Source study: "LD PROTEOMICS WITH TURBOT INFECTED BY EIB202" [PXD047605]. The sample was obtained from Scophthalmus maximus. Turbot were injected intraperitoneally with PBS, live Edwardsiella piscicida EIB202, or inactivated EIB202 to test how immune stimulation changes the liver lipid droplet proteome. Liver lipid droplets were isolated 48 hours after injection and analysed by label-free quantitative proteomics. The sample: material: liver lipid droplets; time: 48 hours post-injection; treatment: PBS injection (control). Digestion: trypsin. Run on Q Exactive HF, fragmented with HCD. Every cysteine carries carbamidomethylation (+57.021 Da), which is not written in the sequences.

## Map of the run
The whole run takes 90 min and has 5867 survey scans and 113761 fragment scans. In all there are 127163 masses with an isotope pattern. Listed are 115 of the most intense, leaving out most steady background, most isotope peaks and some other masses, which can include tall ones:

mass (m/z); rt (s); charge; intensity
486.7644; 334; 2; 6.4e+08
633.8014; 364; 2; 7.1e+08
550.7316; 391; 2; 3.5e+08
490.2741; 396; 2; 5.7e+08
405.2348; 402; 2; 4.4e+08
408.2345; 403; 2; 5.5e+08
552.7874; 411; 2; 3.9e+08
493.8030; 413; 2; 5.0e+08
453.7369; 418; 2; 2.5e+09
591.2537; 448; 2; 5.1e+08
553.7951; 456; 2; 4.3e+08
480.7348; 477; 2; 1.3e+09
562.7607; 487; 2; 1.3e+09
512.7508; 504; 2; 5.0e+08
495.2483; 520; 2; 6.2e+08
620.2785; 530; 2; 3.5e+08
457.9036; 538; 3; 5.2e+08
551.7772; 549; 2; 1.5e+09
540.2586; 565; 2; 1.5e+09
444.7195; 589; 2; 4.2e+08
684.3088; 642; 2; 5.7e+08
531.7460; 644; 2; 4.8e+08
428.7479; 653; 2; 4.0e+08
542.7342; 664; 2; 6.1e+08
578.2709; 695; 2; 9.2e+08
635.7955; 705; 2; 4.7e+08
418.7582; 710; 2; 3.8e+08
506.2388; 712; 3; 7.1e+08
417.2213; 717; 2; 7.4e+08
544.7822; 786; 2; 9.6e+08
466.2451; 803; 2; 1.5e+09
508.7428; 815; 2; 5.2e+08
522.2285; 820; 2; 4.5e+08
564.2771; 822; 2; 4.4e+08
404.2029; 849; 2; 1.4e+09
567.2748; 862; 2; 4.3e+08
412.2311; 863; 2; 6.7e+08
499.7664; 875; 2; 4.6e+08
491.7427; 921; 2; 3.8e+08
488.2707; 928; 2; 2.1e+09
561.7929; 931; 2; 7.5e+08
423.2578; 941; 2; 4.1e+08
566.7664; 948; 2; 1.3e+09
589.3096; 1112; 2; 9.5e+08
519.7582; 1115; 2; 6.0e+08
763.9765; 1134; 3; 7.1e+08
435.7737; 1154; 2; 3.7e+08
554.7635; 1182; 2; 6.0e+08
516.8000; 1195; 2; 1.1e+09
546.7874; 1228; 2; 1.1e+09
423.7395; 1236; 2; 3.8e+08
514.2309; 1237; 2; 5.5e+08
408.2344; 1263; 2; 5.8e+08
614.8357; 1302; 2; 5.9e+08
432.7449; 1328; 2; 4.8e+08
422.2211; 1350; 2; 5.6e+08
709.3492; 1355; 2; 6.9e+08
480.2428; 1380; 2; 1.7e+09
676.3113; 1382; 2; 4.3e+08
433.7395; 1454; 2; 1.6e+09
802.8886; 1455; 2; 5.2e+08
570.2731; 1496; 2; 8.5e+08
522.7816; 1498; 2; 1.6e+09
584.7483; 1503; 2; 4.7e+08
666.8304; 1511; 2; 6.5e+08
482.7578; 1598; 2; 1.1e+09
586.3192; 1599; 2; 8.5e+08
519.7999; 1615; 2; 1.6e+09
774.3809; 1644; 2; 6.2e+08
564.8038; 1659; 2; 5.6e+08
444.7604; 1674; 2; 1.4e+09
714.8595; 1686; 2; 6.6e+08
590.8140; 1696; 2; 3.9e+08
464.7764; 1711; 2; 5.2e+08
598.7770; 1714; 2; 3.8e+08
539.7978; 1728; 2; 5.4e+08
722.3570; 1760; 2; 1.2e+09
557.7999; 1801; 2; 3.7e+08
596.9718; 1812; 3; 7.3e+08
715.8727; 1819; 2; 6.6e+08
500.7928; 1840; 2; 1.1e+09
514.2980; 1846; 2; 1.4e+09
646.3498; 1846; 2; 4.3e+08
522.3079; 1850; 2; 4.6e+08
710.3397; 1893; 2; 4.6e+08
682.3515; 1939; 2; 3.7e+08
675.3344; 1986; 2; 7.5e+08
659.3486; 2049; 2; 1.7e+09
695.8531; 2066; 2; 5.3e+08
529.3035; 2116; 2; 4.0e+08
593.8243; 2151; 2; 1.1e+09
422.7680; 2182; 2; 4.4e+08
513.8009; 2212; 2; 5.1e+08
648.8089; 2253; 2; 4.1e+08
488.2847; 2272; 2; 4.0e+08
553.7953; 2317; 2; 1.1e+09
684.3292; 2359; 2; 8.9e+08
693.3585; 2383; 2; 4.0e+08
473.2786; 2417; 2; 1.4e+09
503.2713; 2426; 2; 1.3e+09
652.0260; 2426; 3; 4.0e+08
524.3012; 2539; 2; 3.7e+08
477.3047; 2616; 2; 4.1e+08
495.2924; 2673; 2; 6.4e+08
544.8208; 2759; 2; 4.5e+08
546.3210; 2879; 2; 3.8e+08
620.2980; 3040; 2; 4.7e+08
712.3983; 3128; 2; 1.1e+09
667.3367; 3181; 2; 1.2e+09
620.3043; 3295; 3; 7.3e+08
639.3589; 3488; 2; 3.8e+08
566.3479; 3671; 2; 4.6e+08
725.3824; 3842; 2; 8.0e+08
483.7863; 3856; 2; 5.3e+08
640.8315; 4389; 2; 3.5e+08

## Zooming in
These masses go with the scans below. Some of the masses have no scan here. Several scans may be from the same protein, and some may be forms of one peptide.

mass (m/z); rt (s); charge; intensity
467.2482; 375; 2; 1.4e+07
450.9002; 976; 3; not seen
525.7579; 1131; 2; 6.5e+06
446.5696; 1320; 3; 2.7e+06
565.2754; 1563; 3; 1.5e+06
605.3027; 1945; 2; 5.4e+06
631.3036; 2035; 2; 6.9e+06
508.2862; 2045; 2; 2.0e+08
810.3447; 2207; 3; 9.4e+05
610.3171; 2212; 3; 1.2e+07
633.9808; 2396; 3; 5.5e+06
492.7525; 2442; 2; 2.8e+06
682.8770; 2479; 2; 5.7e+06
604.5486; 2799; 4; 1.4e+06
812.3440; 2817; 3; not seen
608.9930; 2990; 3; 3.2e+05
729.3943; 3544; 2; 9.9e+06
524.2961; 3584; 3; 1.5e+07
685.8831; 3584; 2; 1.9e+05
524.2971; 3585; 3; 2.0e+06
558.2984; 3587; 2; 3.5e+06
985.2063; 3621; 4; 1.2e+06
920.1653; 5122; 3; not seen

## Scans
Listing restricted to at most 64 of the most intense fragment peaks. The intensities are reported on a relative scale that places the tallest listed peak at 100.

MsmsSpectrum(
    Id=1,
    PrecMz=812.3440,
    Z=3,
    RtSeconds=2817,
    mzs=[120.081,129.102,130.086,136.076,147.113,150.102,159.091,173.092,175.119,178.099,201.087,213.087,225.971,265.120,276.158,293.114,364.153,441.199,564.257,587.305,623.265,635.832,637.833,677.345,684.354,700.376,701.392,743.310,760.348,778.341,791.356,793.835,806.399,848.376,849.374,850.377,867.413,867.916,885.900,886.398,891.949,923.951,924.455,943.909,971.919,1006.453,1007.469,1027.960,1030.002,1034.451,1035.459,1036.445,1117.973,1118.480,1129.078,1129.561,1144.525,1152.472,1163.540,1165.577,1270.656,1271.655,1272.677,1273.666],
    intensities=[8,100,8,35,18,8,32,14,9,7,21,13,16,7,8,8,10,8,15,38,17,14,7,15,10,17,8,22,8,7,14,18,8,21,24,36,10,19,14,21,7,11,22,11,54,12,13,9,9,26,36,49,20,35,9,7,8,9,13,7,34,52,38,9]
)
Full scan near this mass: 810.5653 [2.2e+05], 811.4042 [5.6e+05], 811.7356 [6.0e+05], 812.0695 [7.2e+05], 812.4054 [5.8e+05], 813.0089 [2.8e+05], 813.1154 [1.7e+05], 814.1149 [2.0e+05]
Top hit: AEYEGDALTPDVDDNMLCTGAR and a sodium ion in place of a proton (+21.982 Da), position not fixed by the fragments
Certainty: 0.90
Explained peaks:
y1: 175.119
y5: 564.257
y6: 677.345
y10: 1152.472
y13++: 743.310
y14++: 793.835
y15++: 850.377
y16++: 885.900
y18++: 971.919
y19++: 1036.445
y20++: 1117.973
b2: 201.087
b3: 364.153
b8: 849.374
y7-NH3: 791.356
a2: 173.092
immonium Y: 136.076
y16++ isotope: 886.398
y20++ isotope: 1118.480

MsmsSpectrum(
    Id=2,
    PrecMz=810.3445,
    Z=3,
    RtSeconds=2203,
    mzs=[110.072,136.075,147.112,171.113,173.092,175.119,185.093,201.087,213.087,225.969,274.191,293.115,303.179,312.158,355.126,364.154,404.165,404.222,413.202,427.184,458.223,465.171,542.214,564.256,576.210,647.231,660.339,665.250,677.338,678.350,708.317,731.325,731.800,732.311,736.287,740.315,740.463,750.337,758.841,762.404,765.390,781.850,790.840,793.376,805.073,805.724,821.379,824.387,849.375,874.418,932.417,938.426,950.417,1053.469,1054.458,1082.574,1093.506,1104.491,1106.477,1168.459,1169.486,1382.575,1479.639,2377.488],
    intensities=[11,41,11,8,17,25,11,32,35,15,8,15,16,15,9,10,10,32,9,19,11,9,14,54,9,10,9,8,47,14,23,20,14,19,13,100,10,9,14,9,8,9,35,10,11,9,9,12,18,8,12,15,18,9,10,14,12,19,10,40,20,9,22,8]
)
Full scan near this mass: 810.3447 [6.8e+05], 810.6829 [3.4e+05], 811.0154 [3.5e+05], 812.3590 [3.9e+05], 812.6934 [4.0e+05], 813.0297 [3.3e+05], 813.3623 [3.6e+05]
Compared with scan 1, this peptide measures about 6.00 Da lighter. Shared peaks include that scan's b2, b3, b8, y1, y5 and y6. Moved by the same mass, divided by the ion's charge: that scan's y13++ to 740.315, y14++ to 790.840.
Top hit: AEYEGDALTPDVDDNM(+15.99)LCTGAR
Certainty: 0.99
Explained peaks:
y1: 175.119
y3: 303.179
y4: 404.222
y5: 564.256
y6: 677.338
y7: 824.387
y8: 938.426
y9: 1053.469
y10: 1168.459
y12: 1382.575
y13: 1479.639
y13++: 740.315
y14++: 790.840
b2: 201.087
b3: 364.154
b6: 665.250
b7: 736.287
b8: 849.375
b9: 950.417
y8-CH4SO: 874.418
y13-CH4SO++: 708.317
y13-H2O++: 731.325
y13-NH3++: 731.800
y14-CH4SO++: 758.841
y14-H2O++: 781.850
y20-NH3++: 1106.477
b6-H2O: 647.231
b9-H2O: 932.417
a2: 173.092
int PD-CO: 185.093
int PD: 213.087
int EY: 293.115
int PDV: 312.158
int TPDV: 413.202
int PDVD: 427.184
int PDVDD: 542.214
immonium Y: 136.075

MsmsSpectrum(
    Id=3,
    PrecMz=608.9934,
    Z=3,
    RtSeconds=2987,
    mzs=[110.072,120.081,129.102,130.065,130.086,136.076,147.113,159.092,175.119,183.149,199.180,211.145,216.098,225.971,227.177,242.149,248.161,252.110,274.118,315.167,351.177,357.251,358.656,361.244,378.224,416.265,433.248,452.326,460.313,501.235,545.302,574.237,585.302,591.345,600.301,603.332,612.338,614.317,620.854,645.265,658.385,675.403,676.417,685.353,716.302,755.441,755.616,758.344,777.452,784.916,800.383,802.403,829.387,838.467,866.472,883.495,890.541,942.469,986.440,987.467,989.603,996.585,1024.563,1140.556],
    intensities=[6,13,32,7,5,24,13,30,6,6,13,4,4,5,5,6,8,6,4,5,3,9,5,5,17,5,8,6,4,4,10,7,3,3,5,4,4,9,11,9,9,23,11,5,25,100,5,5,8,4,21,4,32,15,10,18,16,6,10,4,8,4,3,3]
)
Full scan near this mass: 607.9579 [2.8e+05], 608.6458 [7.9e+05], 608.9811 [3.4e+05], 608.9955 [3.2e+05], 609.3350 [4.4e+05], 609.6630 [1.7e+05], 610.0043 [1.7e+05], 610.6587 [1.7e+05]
Top hit: APASSCAALIQPLEIQR
Certainty: 0.99
Explained peaks:
y1: 175.119
y3: 416.265
y4: 545.302
y5: 658.385
y6: 755.441
y6++: 378.224
y7: 883.495
y8: 996.585
b6: 574.237
b7: 645.265
b8: 716.302
b9: 829.387
b10: 942.469
y7-NH3: 866.472
y7-H2O++: 433.248
y14-NH3++: 784.916

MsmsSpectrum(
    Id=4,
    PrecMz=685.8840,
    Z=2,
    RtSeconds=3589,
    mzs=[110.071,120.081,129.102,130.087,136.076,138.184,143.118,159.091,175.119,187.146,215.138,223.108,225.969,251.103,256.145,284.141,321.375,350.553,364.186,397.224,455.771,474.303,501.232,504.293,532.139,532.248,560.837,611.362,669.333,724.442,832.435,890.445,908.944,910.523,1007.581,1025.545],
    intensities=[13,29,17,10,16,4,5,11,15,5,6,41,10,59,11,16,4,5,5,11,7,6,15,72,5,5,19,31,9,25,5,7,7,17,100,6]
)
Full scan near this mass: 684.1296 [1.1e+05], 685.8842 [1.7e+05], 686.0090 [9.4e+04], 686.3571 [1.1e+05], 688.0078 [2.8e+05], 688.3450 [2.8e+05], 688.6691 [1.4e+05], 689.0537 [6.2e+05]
Top hit: SYLPWIHSVIR
Certainty: 0.99
Explained peaks:
y1: 175.119
y4: 474.303
y5: 611.362
y6: 724.442
y7: 910.523
y7++: 455.771
y8: 1007.581
y8++: 504.293
y9++: 560.837
b2: 251.103
b3: 364.186
a2: 223.108
int PW-CO: 256.145
int PW: 284.141
int LPW: 397.224
immonium H: 110.071
immonium Y: 136.076
immonium W: 159.091

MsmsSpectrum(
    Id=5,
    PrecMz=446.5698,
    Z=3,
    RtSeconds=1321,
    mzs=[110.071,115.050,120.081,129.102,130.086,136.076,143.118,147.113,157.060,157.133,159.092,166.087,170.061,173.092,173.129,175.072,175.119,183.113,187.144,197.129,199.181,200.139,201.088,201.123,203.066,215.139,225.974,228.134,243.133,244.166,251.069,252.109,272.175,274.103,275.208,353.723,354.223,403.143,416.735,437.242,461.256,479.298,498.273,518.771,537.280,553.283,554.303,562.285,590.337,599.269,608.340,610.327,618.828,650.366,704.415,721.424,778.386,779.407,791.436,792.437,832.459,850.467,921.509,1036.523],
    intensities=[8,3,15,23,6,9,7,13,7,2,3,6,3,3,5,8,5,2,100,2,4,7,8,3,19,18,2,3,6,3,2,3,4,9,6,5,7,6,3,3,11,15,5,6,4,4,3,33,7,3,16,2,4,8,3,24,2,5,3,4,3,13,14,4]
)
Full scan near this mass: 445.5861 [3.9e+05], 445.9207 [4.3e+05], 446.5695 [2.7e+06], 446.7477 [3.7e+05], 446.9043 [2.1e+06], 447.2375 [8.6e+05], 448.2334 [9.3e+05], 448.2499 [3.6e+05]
Top hit: TLSDAELEGFKK
Certainty: 0.99
Explained peaks:
y1: 147.113
y2: 275.208
y4: 479.298
y5: 608.340
y6: 721.424
y7: 850.467
y8: 921.509
y8++: 461.256
y9: 1036.523
y9++: 518.771
y10++: 562.285
y11++: 618.828
b2: 215.139
y1-H2O: 129.102
y1-NH3: 130.086
y7-H2O: 832.459
y7-H2O++: 416.735
y10-H2O++: 553.283
b2-H2O: 197.129
b6-H2O: 599.269
a2: 187.144
int AE-CO: 173.092
int LS-CO: 173.129
int SD-CO: 175.072
int LS-H2O: 183.113
int AE: 201.088
int LS: 201.123
int SD: 203.066
int EL: 243.133
int SDA: 274.103
int SDAE: 403.143
immonium F: 120.081

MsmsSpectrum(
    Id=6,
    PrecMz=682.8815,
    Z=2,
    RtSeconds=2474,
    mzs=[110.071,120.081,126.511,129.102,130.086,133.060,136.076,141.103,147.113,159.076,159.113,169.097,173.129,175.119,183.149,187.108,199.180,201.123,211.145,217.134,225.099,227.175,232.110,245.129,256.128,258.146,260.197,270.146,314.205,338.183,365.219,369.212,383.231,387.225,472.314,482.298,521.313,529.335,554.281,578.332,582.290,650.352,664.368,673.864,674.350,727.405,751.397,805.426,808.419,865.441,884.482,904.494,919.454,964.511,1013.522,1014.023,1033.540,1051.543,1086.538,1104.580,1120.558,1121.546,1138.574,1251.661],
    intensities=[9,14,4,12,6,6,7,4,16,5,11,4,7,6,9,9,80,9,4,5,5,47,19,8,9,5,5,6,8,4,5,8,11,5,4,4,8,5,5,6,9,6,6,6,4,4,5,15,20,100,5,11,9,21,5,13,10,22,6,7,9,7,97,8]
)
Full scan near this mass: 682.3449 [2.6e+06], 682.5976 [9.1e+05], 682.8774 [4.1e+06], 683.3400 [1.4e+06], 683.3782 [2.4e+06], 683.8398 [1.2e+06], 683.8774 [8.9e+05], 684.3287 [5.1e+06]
Top hit: ILSSVGGTENFLK
Certainty: 0.90
Explained peaks:
y1: 147.113
y2: 260.197
y4: 521.313
y5: 650.352
y6: 751.397
y7: 808.419
y8: 865.441
y9: 964.511
y10: 1051.543
y11: 1138.574
y12: 1251.661
b2: 227.175
b3: 314.205
y1-H2O: 129.102
y1-NH3: 130.086
y10-H2O: 1033.540
y11-H2O: 1120.558
y11-NH3: 1121.546
b4-H2O: 383.231
b5-H2O: 482.298
a2: 199.180
precursor-H2O++: 673.864
int GT: 159.076
int SV-CO: 159.113
int SV-H2O: 169.097
int LS-CO: 173.129
int SV: 187.108
int LS: 201.123
int LSSV: 387.225
immonium F: 120.081

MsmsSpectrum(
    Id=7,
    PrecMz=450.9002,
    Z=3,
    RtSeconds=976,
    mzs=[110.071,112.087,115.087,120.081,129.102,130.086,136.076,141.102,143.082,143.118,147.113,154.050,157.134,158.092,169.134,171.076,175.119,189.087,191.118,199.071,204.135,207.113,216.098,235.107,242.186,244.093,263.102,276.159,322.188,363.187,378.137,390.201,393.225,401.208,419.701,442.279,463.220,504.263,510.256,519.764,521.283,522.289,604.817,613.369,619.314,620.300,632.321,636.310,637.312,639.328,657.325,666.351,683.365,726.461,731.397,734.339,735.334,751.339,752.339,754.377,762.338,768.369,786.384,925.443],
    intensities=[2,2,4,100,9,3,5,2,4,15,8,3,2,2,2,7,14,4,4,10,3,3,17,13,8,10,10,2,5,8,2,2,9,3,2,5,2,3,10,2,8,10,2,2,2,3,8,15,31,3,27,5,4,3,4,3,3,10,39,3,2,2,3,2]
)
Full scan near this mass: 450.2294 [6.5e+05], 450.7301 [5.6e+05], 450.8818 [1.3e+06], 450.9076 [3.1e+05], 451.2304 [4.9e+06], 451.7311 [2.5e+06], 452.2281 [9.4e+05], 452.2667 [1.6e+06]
Top hit: AAGILSYDKPCR
Certainty: 0.50
Next best: LRRSSDPYGGSR, 0.05
More than one sequence is compatible with the scan.
Explained peaks under the best match:
y1: 175.119
y6++: 419.701
y7: 925.443
y7++: 463.220
y8++: 519.764
y10++: 604.817
b2: 143.082
y1-NH3: 158.092
y5-H2O: 657.325
a2: 115.087
immonium R-NH3: 112.087
immonium Y: 136.076

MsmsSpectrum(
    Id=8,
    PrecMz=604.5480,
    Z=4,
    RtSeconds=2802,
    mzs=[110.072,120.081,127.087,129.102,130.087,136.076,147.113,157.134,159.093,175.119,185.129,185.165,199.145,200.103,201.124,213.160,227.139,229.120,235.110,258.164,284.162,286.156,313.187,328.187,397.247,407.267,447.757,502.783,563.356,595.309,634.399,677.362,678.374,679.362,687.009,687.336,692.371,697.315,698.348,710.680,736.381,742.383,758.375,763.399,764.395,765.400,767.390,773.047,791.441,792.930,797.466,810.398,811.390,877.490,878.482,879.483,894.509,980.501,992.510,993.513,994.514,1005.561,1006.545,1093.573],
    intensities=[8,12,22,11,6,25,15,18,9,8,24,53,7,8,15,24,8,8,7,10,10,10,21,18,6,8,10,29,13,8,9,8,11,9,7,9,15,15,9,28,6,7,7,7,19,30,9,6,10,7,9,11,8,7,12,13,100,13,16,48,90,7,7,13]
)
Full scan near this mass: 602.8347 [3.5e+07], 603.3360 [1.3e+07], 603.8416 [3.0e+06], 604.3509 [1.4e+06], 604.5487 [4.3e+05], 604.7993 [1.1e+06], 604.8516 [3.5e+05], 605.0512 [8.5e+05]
Top hit: not identified

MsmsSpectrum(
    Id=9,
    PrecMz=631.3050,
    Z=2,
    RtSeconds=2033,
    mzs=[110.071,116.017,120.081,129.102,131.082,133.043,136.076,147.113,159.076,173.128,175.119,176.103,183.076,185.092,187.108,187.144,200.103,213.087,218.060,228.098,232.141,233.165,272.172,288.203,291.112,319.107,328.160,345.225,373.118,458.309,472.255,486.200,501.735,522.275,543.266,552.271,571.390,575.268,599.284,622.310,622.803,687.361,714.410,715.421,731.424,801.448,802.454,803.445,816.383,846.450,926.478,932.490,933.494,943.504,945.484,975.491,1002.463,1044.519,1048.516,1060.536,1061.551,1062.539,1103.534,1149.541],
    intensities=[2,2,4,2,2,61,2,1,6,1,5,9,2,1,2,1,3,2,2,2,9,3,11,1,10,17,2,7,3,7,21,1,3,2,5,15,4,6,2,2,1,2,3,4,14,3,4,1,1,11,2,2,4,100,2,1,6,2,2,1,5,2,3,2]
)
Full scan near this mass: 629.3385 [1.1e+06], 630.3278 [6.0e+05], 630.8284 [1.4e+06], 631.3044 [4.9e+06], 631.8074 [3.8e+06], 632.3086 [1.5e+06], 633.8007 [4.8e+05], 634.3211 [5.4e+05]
Top hit: TGCPDCLLLGR
Certainty: 0.99
Explained peaks:
y1: 175.119
y2: 232.141
y3: 345.225
y4: 458.309
y5: 571.390
y6: 731.424
y7: 846.450
y8: 943.504
y8++: 472.255
y9: 1103.534
y9++: 552.271
b2: 159.076
b3: 319.107
y8-NH3: 926.478
y9-H2O++: 543.266
a2: 131.082
a3: 291.112
int PD-CO: 185.092
int PD: 213.087
int GC: 218.060
int CPD: 373.118
int PDCL: 486.200
int PDCLL: 599.284
immonium C(cam): 133.043
Another precursor seems to contribute: AQQMSPTDILR, charge 2, m/z 630.33; its peaks: b2 200.103, y2 288.203, b3 328.160, y6 714.410, y7 801.448, y8 932.490

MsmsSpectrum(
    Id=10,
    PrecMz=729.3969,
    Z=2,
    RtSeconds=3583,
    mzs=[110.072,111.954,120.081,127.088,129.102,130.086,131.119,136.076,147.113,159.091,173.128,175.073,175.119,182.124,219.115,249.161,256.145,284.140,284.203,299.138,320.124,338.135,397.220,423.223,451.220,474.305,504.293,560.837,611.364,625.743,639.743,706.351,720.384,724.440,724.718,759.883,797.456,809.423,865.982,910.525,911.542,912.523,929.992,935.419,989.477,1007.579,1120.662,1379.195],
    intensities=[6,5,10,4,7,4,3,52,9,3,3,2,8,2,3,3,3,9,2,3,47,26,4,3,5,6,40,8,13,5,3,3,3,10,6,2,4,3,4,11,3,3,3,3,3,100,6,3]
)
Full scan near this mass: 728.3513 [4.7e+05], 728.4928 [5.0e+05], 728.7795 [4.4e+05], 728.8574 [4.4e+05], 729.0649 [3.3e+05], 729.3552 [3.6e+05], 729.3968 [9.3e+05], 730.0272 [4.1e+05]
Relative to scan 4, the neutral mass is about 87.03 Da heavier. Shared peaks include scan 4's y1, y4, y5, y6, y7, y8, y8++ and y9++. Shifted by that mass: scan 4's b2 to 338.135 (b3 here), b3 to 451.220 (b4 here).
Top hit: SSYLPWIHSVIR
Certainty: 0.99
Explained peaks:
y1: 175.119
y4: 474.305
y5: 611.364
y6: 724.440
y7: 910.525
y8: 1007.579
y8++: 504.293
y9: 1120.662
y9++: 560.837
b2: 175.073
b3: 338.135
b4: 451.220
b3-H2O: 320.124
a4: 423.223
int PW-CO: 256.145
int PW: 284.140
int PWIHSV: 720.384
immonium H: 110.072
immonium Y: 136.076
immonium W: 159.091

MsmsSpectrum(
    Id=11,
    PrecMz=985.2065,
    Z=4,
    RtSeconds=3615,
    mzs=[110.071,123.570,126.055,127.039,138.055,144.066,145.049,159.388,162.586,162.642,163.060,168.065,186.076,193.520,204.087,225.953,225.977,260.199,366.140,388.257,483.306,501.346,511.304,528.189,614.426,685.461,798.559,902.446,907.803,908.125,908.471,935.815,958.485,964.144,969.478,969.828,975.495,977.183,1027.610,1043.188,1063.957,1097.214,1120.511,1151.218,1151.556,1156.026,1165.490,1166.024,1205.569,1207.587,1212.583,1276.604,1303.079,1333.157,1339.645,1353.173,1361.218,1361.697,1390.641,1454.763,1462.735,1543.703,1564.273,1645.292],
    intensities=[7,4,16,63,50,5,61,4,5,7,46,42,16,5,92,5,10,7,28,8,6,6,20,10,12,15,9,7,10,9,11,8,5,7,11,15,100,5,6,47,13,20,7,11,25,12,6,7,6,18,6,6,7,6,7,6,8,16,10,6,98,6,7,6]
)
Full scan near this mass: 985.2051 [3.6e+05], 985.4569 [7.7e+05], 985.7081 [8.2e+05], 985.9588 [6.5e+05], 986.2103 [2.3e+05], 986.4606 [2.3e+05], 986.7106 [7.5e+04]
Top hit: IFLHPGFQN(+1216.42)HSDWDNDLALIQLK
Certainty: 0.90
Explained peaks:
y2: 260.199
y3: 388.257
y4: 501.346
y5: 614.426
y6: 685.461
y7: 798.559
y9: 1027.610
b4: 511.304
HexNAc fragment oxonium: 138.055
HexNAc fragment oxonium: 144.066
HexNAc-2H2O oxonium: 168.065
HexNAc-H2O oxonium: 186.076
HexNAc oxonium: 204.087
HexHexNAc oxonium: 366.140
Hex2HexNAc oxonium: 528.189
Y0+++: 907.803
Y1+++: 975.495
Y2+++: 1043.188
Y3+++: 1097.214
Y4+++: 1151.218
Y0++: 1361.218
Y1++: 1462.735
Y2++: 1564.273
Y3++: 1645.292
immonium H: 110.071
Y4+++ isotope: 1151.556

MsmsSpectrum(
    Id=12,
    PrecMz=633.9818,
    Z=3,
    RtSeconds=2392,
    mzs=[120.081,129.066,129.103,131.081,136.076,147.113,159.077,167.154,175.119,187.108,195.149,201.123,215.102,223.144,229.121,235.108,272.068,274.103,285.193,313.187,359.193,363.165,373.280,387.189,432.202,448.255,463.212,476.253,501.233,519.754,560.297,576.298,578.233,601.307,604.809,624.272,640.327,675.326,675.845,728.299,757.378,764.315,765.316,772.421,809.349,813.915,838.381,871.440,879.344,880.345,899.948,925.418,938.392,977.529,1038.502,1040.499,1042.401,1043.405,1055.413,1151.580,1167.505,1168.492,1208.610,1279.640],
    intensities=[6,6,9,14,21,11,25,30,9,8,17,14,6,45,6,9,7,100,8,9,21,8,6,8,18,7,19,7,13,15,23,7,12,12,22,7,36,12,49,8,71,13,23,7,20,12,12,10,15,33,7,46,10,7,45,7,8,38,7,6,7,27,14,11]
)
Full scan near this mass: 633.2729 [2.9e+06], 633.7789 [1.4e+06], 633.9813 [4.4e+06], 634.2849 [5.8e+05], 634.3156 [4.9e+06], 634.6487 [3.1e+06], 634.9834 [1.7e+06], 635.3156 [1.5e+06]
Top hit: TGDIYAAGILSYDKPCR
Certainty: 0.99
Explained peaks:
y1: 175.119
y3: 432.202
y4: 560.297
y5: 675.326
y6: 838.381
y7: 925.418
y7++: 463.212
y8: 1038.502
y8++: 519.754
y9: 1151.580
y9++: 576.298
y10: 1208.610
y10++: 604.809
y11: 1279.640
y11++: 640.327
y12++: 675.845
y13++: 757.378
y14++: 813.915
y15++: 871.440
y16++: 899.948
b2: 159.077
b3: 274.103
b4: 387.189
a2: 131.081
a4: 359.193
int AG: 129.066
int LS: 201.123
int YA: 235.108
int AAGI: 313.187
int YAAG: 363.165
immonium Y: 136.076

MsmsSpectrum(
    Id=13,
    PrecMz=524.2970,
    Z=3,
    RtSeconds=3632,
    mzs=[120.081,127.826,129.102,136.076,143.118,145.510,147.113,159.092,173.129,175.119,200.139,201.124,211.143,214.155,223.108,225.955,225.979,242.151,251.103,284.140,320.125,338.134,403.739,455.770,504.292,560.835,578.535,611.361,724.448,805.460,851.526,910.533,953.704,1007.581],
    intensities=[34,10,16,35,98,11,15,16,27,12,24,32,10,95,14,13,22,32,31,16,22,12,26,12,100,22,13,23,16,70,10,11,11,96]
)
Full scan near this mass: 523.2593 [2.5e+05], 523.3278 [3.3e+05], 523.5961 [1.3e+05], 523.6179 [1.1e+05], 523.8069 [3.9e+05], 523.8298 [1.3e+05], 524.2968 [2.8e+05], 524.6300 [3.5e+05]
Compared with scan 10, the neutral mass is about 113.09 Da heavier. The peaks in common include scan 10's y1, y5, y6, y7, y8, y8++ and y9++.
Top hit: ISSYLPWIHSVIR
Certainty: 0.99
Explained peaks:
y1: 175.119
y5: 611.361
y6: 724.448
y7: 910.533
y7++: 455.770
y8: 1007.581
y8++: 504.292
y9++: 560.835
b2: 201.124
a2: 173.129
int SSY-H2O: 320.125
int SSY: 338.134
immonium Y: 136.076
immonium W: 159.092

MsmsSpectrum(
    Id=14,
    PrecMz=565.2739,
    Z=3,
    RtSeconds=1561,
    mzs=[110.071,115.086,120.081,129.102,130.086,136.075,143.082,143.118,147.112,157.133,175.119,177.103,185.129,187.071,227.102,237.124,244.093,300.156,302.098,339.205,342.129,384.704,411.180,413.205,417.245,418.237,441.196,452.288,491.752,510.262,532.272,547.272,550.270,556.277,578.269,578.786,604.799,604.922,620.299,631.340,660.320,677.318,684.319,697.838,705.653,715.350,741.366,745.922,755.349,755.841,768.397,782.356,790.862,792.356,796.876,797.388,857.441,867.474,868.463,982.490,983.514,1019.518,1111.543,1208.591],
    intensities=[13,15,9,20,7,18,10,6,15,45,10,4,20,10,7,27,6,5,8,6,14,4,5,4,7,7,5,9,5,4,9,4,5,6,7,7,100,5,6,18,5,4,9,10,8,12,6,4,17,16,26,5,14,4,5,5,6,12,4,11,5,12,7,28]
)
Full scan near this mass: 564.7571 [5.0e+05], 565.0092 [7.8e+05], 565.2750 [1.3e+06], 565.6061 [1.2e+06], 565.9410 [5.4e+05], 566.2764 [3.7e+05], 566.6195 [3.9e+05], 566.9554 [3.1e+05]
Top hit: LADGEPEDVHVDLER
Certainty: 0.99
Explained peaks:
y1: 175.119
y3: 417.245
y4: 532.272
y5: 631.340
y6: 768.397
y6++: 384.704
y7: 867.474
y8: 982.490
y8++: 491.752
y9: 1111.543
y9++: 556.277
y10: 1208.591
y10++: 604.799
y12++: 697.838
y13++: 755.349
y14++: 790.862
b2: 185.129
b3: 300.156
y9-H2O++: 547.272
y11-H2O++: 660.320
y14-NH3++: 782.356
a2: 157.133
int AD: 187.071
int EP: 227.102
int ADG: 244.093
int DGE: 302.098
int PED: 342.129
int PEDV: 441.196
immonium H: 110.071

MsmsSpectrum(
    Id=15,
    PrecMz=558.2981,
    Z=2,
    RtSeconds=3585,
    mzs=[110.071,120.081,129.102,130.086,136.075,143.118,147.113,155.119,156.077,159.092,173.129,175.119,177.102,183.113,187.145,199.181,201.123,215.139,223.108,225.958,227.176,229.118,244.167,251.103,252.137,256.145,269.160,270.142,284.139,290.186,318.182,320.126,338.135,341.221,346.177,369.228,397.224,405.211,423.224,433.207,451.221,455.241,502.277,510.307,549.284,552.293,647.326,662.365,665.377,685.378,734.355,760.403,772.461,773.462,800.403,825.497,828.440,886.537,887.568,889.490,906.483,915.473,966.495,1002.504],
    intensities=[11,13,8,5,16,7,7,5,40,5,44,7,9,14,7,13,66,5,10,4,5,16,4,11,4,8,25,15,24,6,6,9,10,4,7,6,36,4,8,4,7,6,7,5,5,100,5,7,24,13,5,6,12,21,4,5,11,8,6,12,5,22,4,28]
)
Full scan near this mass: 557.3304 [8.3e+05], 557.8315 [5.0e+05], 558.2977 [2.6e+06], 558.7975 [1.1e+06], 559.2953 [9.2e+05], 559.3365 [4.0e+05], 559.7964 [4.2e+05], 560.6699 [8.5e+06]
Against scan 13, the neutral mass is about 455.29 Da lighter. Shared peaks include scan 13's b2. Shifted by that mass: scan 13's y5 to 156.077 (y1 here), y6 to 269.160 (y2 here), y7 to 455.241 (y3 here), y8 to 552.293 (y4 here).
Top hit: ISSYLPWIH
Certainty: 0.99
Explained peaks:
y1: 156.077
y2: 269.160
y3: 455.241
y4: 552.293
y5: 665.377
y6: 828.440
y7: 915.473
y8: 1002.504
b2: 201.123
b4: 451.221
b2-H2O: 183.113
b3-H2O: 270.142
b4-H2O: 433.207
a2: 173.129
a4: 423.224
int SY-CO: 223.108
int SY: 251.103
int PW-CO: 256.145
int PW: 284.139
int SSY-H2O: 320.126
int SSY: 338.135
int LPW: 397.224
int LPWI: 510.307
immonium H: 110.071
immonium Y: 136.075
immonium W: 159.092

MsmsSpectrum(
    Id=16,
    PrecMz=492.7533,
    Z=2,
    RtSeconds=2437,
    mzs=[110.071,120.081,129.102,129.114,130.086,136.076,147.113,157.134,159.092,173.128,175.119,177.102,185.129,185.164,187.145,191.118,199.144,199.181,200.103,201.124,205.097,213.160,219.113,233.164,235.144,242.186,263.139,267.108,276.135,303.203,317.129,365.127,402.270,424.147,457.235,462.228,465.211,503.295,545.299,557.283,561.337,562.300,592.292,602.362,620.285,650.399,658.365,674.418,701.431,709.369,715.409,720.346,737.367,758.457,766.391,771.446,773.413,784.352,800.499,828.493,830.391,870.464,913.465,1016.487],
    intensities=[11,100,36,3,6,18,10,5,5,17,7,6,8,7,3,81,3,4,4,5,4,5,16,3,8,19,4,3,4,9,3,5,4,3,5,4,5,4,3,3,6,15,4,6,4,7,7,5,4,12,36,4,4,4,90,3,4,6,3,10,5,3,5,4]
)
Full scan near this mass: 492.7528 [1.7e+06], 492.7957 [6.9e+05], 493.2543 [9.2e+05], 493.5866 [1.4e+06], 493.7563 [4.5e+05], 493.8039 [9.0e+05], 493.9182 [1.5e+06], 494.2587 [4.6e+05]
Top hit: AFGFCVGVK
Certainty: 0.99
Explained peaks:
y1: 147.113
y3: 303.203
y4: 402.270
y5: 562.300
y6: 709.369
y7: 766.391
y8: 913.465
y8++: 457.235
b2: 219.113
b3: 276.135
y1-H2O: 129.102
y1-NH3: 130.086
a2: 191.118
int FG-CO: 177.102
int FG: 205.097
int CVG: 317.129
int GFC: 365.127
immonium F: 120.081

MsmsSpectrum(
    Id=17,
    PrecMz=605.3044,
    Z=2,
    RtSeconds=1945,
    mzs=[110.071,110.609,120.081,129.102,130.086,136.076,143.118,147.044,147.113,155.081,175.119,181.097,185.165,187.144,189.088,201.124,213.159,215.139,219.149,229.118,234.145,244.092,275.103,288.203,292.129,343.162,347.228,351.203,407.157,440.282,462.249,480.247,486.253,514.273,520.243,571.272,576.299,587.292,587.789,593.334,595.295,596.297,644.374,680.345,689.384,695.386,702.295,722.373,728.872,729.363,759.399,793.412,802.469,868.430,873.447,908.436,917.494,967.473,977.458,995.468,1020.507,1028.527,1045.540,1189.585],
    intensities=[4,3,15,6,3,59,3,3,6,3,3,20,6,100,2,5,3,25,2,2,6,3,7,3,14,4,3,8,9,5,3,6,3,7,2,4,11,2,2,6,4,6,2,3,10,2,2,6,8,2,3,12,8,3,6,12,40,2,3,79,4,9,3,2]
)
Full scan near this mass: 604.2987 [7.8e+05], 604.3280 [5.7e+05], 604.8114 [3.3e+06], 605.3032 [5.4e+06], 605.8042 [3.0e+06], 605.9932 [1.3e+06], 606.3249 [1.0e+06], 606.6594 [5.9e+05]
Relative to scan 5, the neutral mass is about 128.09 Da lighter. The peaks in common include scan 5's b2 and y1. Shifted by that mass: that scan's y4 to 351.203 (y3 here), y5 to 480.247 (y4 here), y6 to 593.334 (y5 here), y7 to 722.373 (y6 here), y8 to 793.412 (y7 here).
Top hit: TLSDAELEGFK
Certainty: 0.99
Explained peaks:
y1: 147.113
y3: 351.203
y4: 480.247
y5: 593.334
y6: 722.373
y7: 793.412
y8: 908.436
y9: 995.468
b2: 215.139
y1-H2O: 129.102
y1-NH3: 130.086
y5-NH3: 576.299
y9-H2O: 977.458
a2: 187.144
precursor-H2O++: 596.297
int LS: 201.124
immonium F: 120.081
Another precursor seems to contribute: YQDLINDISK, charge 2, m/z 604.81; its peaks: y2 234.145, b2 292.129, y3 347.228, b3 407.157, b4 520.243, y6 689.384, y7 802.469, y8 917.494

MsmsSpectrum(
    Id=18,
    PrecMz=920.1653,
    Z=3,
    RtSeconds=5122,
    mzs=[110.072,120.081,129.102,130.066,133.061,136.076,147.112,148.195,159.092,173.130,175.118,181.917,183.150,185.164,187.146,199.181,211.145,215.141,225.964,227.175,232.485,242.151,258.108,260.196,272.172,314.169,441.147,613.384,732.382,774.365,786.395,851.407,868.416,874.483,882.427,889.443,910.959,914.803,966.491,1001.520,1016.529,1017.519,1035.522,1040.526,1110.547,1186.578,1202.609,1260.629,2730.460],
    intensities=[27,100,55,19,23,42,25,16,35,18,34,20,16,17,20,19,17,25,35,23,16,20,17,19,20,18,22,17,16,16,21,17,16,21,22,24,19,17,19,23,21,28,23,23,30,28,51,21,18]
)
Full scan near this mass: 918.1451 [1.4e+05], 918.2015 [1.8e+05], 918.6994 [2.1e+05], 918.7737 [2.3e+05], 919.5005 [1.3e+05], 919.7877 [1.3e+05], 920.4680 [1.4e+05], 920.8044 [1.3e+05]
Top hit: no confident match

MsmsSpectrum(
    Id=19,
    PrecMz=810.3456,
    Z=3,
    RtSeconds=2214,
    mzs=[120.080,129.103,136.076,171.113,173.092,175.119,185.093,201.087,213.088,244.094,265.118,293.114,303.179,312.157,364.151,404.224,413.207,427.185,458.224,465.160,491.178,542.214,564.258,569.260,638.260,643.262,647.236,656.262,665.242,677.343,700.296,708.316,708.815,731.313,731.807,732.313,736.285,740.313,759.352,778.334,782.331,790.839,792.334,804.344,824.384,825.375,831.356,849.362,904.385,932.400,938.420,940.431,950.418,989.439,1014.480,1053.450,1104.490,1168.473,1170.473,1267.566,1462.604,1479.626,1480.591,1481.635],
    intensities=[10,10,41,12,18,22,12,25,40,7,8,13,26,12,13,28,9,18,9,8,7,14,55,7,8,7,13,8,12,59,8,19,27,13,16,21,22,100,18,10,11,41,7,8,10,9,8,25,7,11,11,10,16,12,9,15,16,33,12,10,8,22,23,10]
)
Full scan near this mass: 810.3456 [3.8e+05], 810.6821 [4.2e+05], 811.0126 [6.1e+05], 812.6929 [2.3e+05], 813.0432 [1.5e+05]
Same precursor as scan 2 and at about the same time. Shared peaks include that scan's y6, y7, y8, y9, y10, y13, y13++ and y14++.
Top hit: AEYEGDALTPDVDDNM(+15.99)LCTGAR
Certainty: 0.99
Explained peaks:
y1: 175.119
y3: 303.179
y4: 404.224
y5: 564.258
y6: 677.343
y7: 824.384
y8: 938.420
y9: 1053.450
y10: 1168.473
y13: 1479.626
y13++: 740.313
y14++: 790.839
b2: 201.087
b3: 364.151
b6: 665.242
b7: 736.285
b8: 849.362
b9: 950.418
y13-NH3: 1462.604
y13-CH4SO++: 708.316
y13-H2O++: 731.313
y13-NH3++: 731.807
y14-NH3++: 782.331
b6-H2O: 647.236
b8-H2O: 831.356
b9-H2O: 932.400
a2: 173.092
precursor-H2O+++: 804.344
int PD-CO: 185.093
int PD: 213.088
int GDA: 244.094
int EY-CO: 265.118
int EY: 293.114
int PDV: 312.157
int TPDV: 413.207
int PDVD: 427.185
int YEGD: 465.160
int PDVDD: 542.214
immonium Y: 136.076
y13-CH4SO++ isotope: 708.815
y13-NH3++ isotope: 732.313

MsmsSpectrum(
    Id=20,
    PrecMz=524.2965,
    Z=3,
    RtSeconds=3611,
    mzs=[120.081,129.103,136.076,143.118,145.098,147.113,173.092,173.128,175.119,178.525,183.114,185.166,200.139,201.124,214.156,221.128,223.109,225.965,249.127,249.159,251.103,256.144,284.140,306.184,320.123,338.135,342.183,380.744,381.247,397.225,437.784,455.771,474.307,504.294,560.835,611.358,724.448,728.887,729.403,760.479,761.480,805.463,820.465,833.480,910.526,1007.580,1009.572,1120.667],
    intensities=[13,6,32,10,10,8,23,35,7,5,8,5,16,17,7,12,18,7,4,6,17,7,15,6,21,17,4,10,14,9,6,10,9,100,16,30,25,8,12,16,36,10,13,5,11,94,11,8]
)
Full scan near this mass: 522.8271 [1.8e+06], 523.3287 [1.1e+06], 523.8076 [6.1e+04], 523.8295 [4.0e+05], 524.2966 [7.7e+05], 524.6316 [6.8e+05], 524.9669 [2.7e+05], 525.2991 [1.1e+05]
The same precursor as scan 13 and at about the same time. Shared peaks include scan 13's y1, y5, y6, y7, y7++, y8, y8++ and y9++.
Top hit: ISSYLPWIHSVIR
Certainty: 0.99
Explained peaks:
y1: 175.119
y4: 474.307
y5: 611.358
y5++: 306.184
y6: 724.448
y7: 910.526
y7++: 455.771
y8: 1007.580
y8++: 504.294
y9: 1120.667
y9++: 560.835
y12++: 729.403
b2: 201.124
b2-H2O: 183.114
a2: 173.128
int SY-CO: 223.109
int SY: 251.103
int PW-CO: 256.144
int PW: 284.140
int SSY-H2O: 320.123
int SSY: 338.135
int LPW: 397.225
immonium Y: 136.076

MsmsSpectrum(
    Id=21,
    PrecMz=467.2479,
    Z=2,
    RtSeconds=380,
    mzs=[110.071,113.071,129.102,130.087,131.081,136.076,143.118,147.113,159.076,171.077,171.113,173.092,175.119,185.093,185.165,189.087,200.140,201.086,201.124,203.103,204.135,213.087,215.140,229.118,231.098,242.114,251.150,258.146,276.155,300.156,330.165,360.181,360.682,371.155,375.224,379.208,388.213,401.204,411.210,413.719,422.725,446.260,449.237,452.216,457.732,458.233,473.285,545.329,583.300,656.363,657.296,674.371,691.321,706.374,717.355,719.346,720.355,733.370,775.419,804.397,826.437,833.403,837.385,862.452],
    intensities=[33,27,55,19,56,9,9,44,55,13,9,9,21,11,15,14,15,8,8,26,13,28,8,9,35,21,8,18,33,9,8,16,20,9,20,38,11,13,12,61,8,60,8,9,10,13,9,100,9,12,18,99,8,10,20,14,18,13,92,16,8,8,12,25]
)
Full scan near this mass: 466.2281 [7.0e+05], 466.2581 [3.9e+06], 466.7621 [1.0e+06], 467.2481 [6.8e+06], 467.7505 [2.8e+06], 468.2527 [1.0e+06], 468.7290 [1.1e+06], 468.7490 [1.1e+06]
Top hit: ASTEVAVEK
Certainty: 0.99
Explained peaks:
y1: 147.113
y2: 276.155
y3: 375.224
y4: 446.260
y5: 545.329
y6: 674.371
y7: 775.419
y7++: 388.213
y8: 862.452
b2: 159.076
y1-H2O: 129.102
y1-NH3: 130.087
y2-H2O: 258.146
y6-H2O: 656.363
y7-H2O++: 379.208
y8-H2O++: 422.725
b3-H2O: 242.114
b4-H2O: 371.155
a2: 131.081
int VA-CO: 143.118
int ST-H2O: 171.077
int VA: 171.113
int ST: 189.087
int EV-CO: 201.124
int TE-CO: 203.103
int TE-H2O: 213.087
int EV: 229.118
int TE: 231.098
int EVA: 300.156
int TEV: 330.165
int TEVA: 401.204

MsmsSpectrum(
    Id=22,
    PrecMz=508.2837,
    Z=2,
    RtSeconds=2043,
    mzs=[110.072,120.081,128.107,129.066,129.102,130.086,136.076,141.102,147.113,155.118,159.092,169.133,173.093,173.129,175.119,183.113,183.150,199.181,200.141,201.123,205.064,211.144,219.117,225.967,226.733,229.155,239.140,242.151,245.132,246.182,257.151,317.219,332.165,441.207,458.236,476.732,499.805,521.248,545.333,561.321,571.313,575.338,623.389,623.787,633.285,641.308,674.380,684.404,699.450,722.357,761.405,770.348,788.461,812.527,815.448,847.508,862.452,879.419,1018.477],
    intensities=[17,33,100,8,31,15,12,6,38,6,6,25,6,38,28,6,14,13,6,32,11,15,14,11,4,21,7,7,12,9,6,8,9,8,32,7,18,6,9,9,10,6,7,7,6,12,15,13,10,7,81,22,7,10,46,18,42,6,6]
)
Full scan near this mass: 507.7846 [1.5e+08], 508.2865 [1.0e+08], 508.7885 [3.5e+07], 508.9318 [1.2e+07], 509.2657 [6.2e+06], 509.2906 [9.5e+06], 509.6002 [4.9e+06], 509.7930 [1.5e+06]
Top hit: TVMLIPADR
Certainty: 0.90
Explained peaks:
y1: 175.119
y4: 458.236
y5: 571.313
y6: 684.404
y7: 815.448
b2: 201.123
b3: 332.165
y4-NH3: 441.207
b2-H2O: 183.113
a2: 173.129

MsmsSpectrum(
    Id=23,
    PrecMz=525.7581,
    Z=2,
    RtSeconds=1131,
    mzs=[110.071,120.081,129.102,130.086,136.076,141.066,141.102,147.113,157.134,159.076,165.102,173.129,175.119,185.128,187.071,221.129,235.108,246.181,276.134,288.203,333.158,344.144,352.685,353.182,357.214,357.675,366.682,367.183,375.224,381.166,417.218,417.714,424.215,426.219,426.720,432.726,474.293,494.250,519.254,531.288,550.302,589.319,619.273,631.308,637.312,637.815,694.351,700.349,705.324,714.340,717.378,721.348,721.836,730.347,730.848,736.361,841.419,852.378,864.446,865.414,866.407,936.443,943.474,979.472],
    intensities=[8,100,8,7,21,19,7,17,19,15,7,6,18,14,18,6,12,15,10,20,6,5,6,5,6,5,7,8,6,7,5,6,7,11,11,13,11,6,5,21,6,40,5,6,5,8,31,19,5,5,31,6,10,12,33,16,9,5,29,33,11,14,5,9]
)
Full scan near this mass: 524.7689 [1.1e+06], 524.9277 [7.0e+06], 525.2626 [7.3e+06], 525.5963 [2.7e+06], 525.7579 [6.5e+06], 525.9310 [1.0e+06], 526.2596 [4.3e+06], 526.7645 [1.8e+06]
Top hit: ADFQDVEVK
Certainty: 0.99
Explained peaks:
y1: 147.113
y2: 246.181
y3: 375.224
y4: 474.293
y5: 589.319
y6: 717.378
y7: 864.446
y7++: 432.726
y8: 979.472
b2: 187.071
y1-H2O: 129.102
y1-NH3: 130.086
y3-H2O: 357.214
y6-NH3: 700.349
y7-NH3++: 424.215
a2: 159.076
int FQ: 276.134
int DVE: 344.144
immonium F: 120.081

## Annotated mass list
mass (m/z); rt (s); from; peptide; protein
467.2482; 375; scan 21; ASTEVAVEK; Putative haptoglobin-like (A0A2U9BCE6)
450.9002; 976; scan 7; AAGILSYDKPCR (uncertain); Putative haptoglobin-like (A0A2U9BCE6), if the peptide is right
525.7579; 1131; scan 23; ADFQDVEVK; Uncharacterized protein (A0A2U9BNL9)
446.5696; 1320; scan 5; TLSDAELEGFKK; Uncharacterized protein (A0A2U9BNL9)
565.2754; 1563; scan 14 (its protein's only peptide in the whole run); LADGEPEDVHVDLER; Somatostatin/Cortistatin C-terminal domain-containing protein (A0A6A4SJ36) (rests on one peptide)
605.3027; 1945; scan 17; TLSDAELEGFK; Uncharacterized protein (A0A2U9BNL9)
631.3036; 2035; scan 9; TGCPDCLLLGR; Uncharacterized protein (A0A2U9BNL9)
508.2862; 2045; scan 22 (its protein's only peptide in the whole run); TVMLIPADR; BCCIP (rests on one peptide)
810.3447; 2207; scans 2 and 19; AEYEGDALTPDVDDNM(+15.99)LCTGAR; Putative haptoglobin-like (A0A2U9BCE6)
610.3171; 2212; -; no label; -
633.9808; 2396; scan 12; TGDIYAAGILSYDKPCR; Putative haptoglobin-like (A0A2U9BCE6)
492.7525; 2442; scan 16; AFGFCVGVK; Uncharacterized protein (A0A2U9BNL9)
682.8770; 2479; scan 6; ILSSVGGTENFLK; Uncharacterized protein (A0A2U9BNL9)
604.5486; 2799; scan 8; no label; -
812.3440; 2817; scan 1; AEYEGDALTPDVDDNMLCTGAR plus a sodium ion in place of a proton (+21.982 Da), site not determined; Putative haptoglobin-like (A0A2U9BCE6)
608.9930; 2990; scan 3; APASSCAALIQPLEIQR; Uncharacterized protein (A0A2U9BNL9)
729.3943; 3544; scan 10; SSYLPWIHSVIR; Putative haptoglobin-like (A0A2U9BCE6)
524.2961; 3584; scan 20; ISSYLPWIHSVIR; Putative haptoglobin-like (A0A2U9BCE6)
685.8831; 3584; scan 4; SYLPWIHSVIR; Putative haptoglobin-like (A0A2U9BCE6)
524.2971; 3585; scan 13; ISSYLPWIHSVIR; Putative haptoglobin-like (A0A2U9BCE6)
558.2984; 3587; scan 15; ISSYLPWIH; Putative haptoglobin-like (A0A2U9BCE6)
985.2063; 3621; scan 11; IFLHPGFQN(+1216.42)HSDWDNDLALIQLK; Putative haptoglobin-like (A0A2U9BCE6)
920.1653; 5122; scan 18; no label; -

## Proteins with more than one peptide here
- Scans 1, 2, 4, 10, 11, 12, 13, 15, 19, 20 and 21: 8 peptides of Putative haptoglobin-like (SMAX5B_012375, A0A2U9BCE6). These scans cover residues 117-148, 207-228, 250-266 and 276-288 of its 310 residues. Scan 7 may belong here too.
- Scans 3, 5, 6, 9, 16, 17 and 23: 7 peptides of Uncharacterized protein (SMAX5B_007411, A0A2U9BNL9). These scans cover residues 46-62, 76-84, 113-121, 156-166, 183-194 and 244-256 of its 266 residues.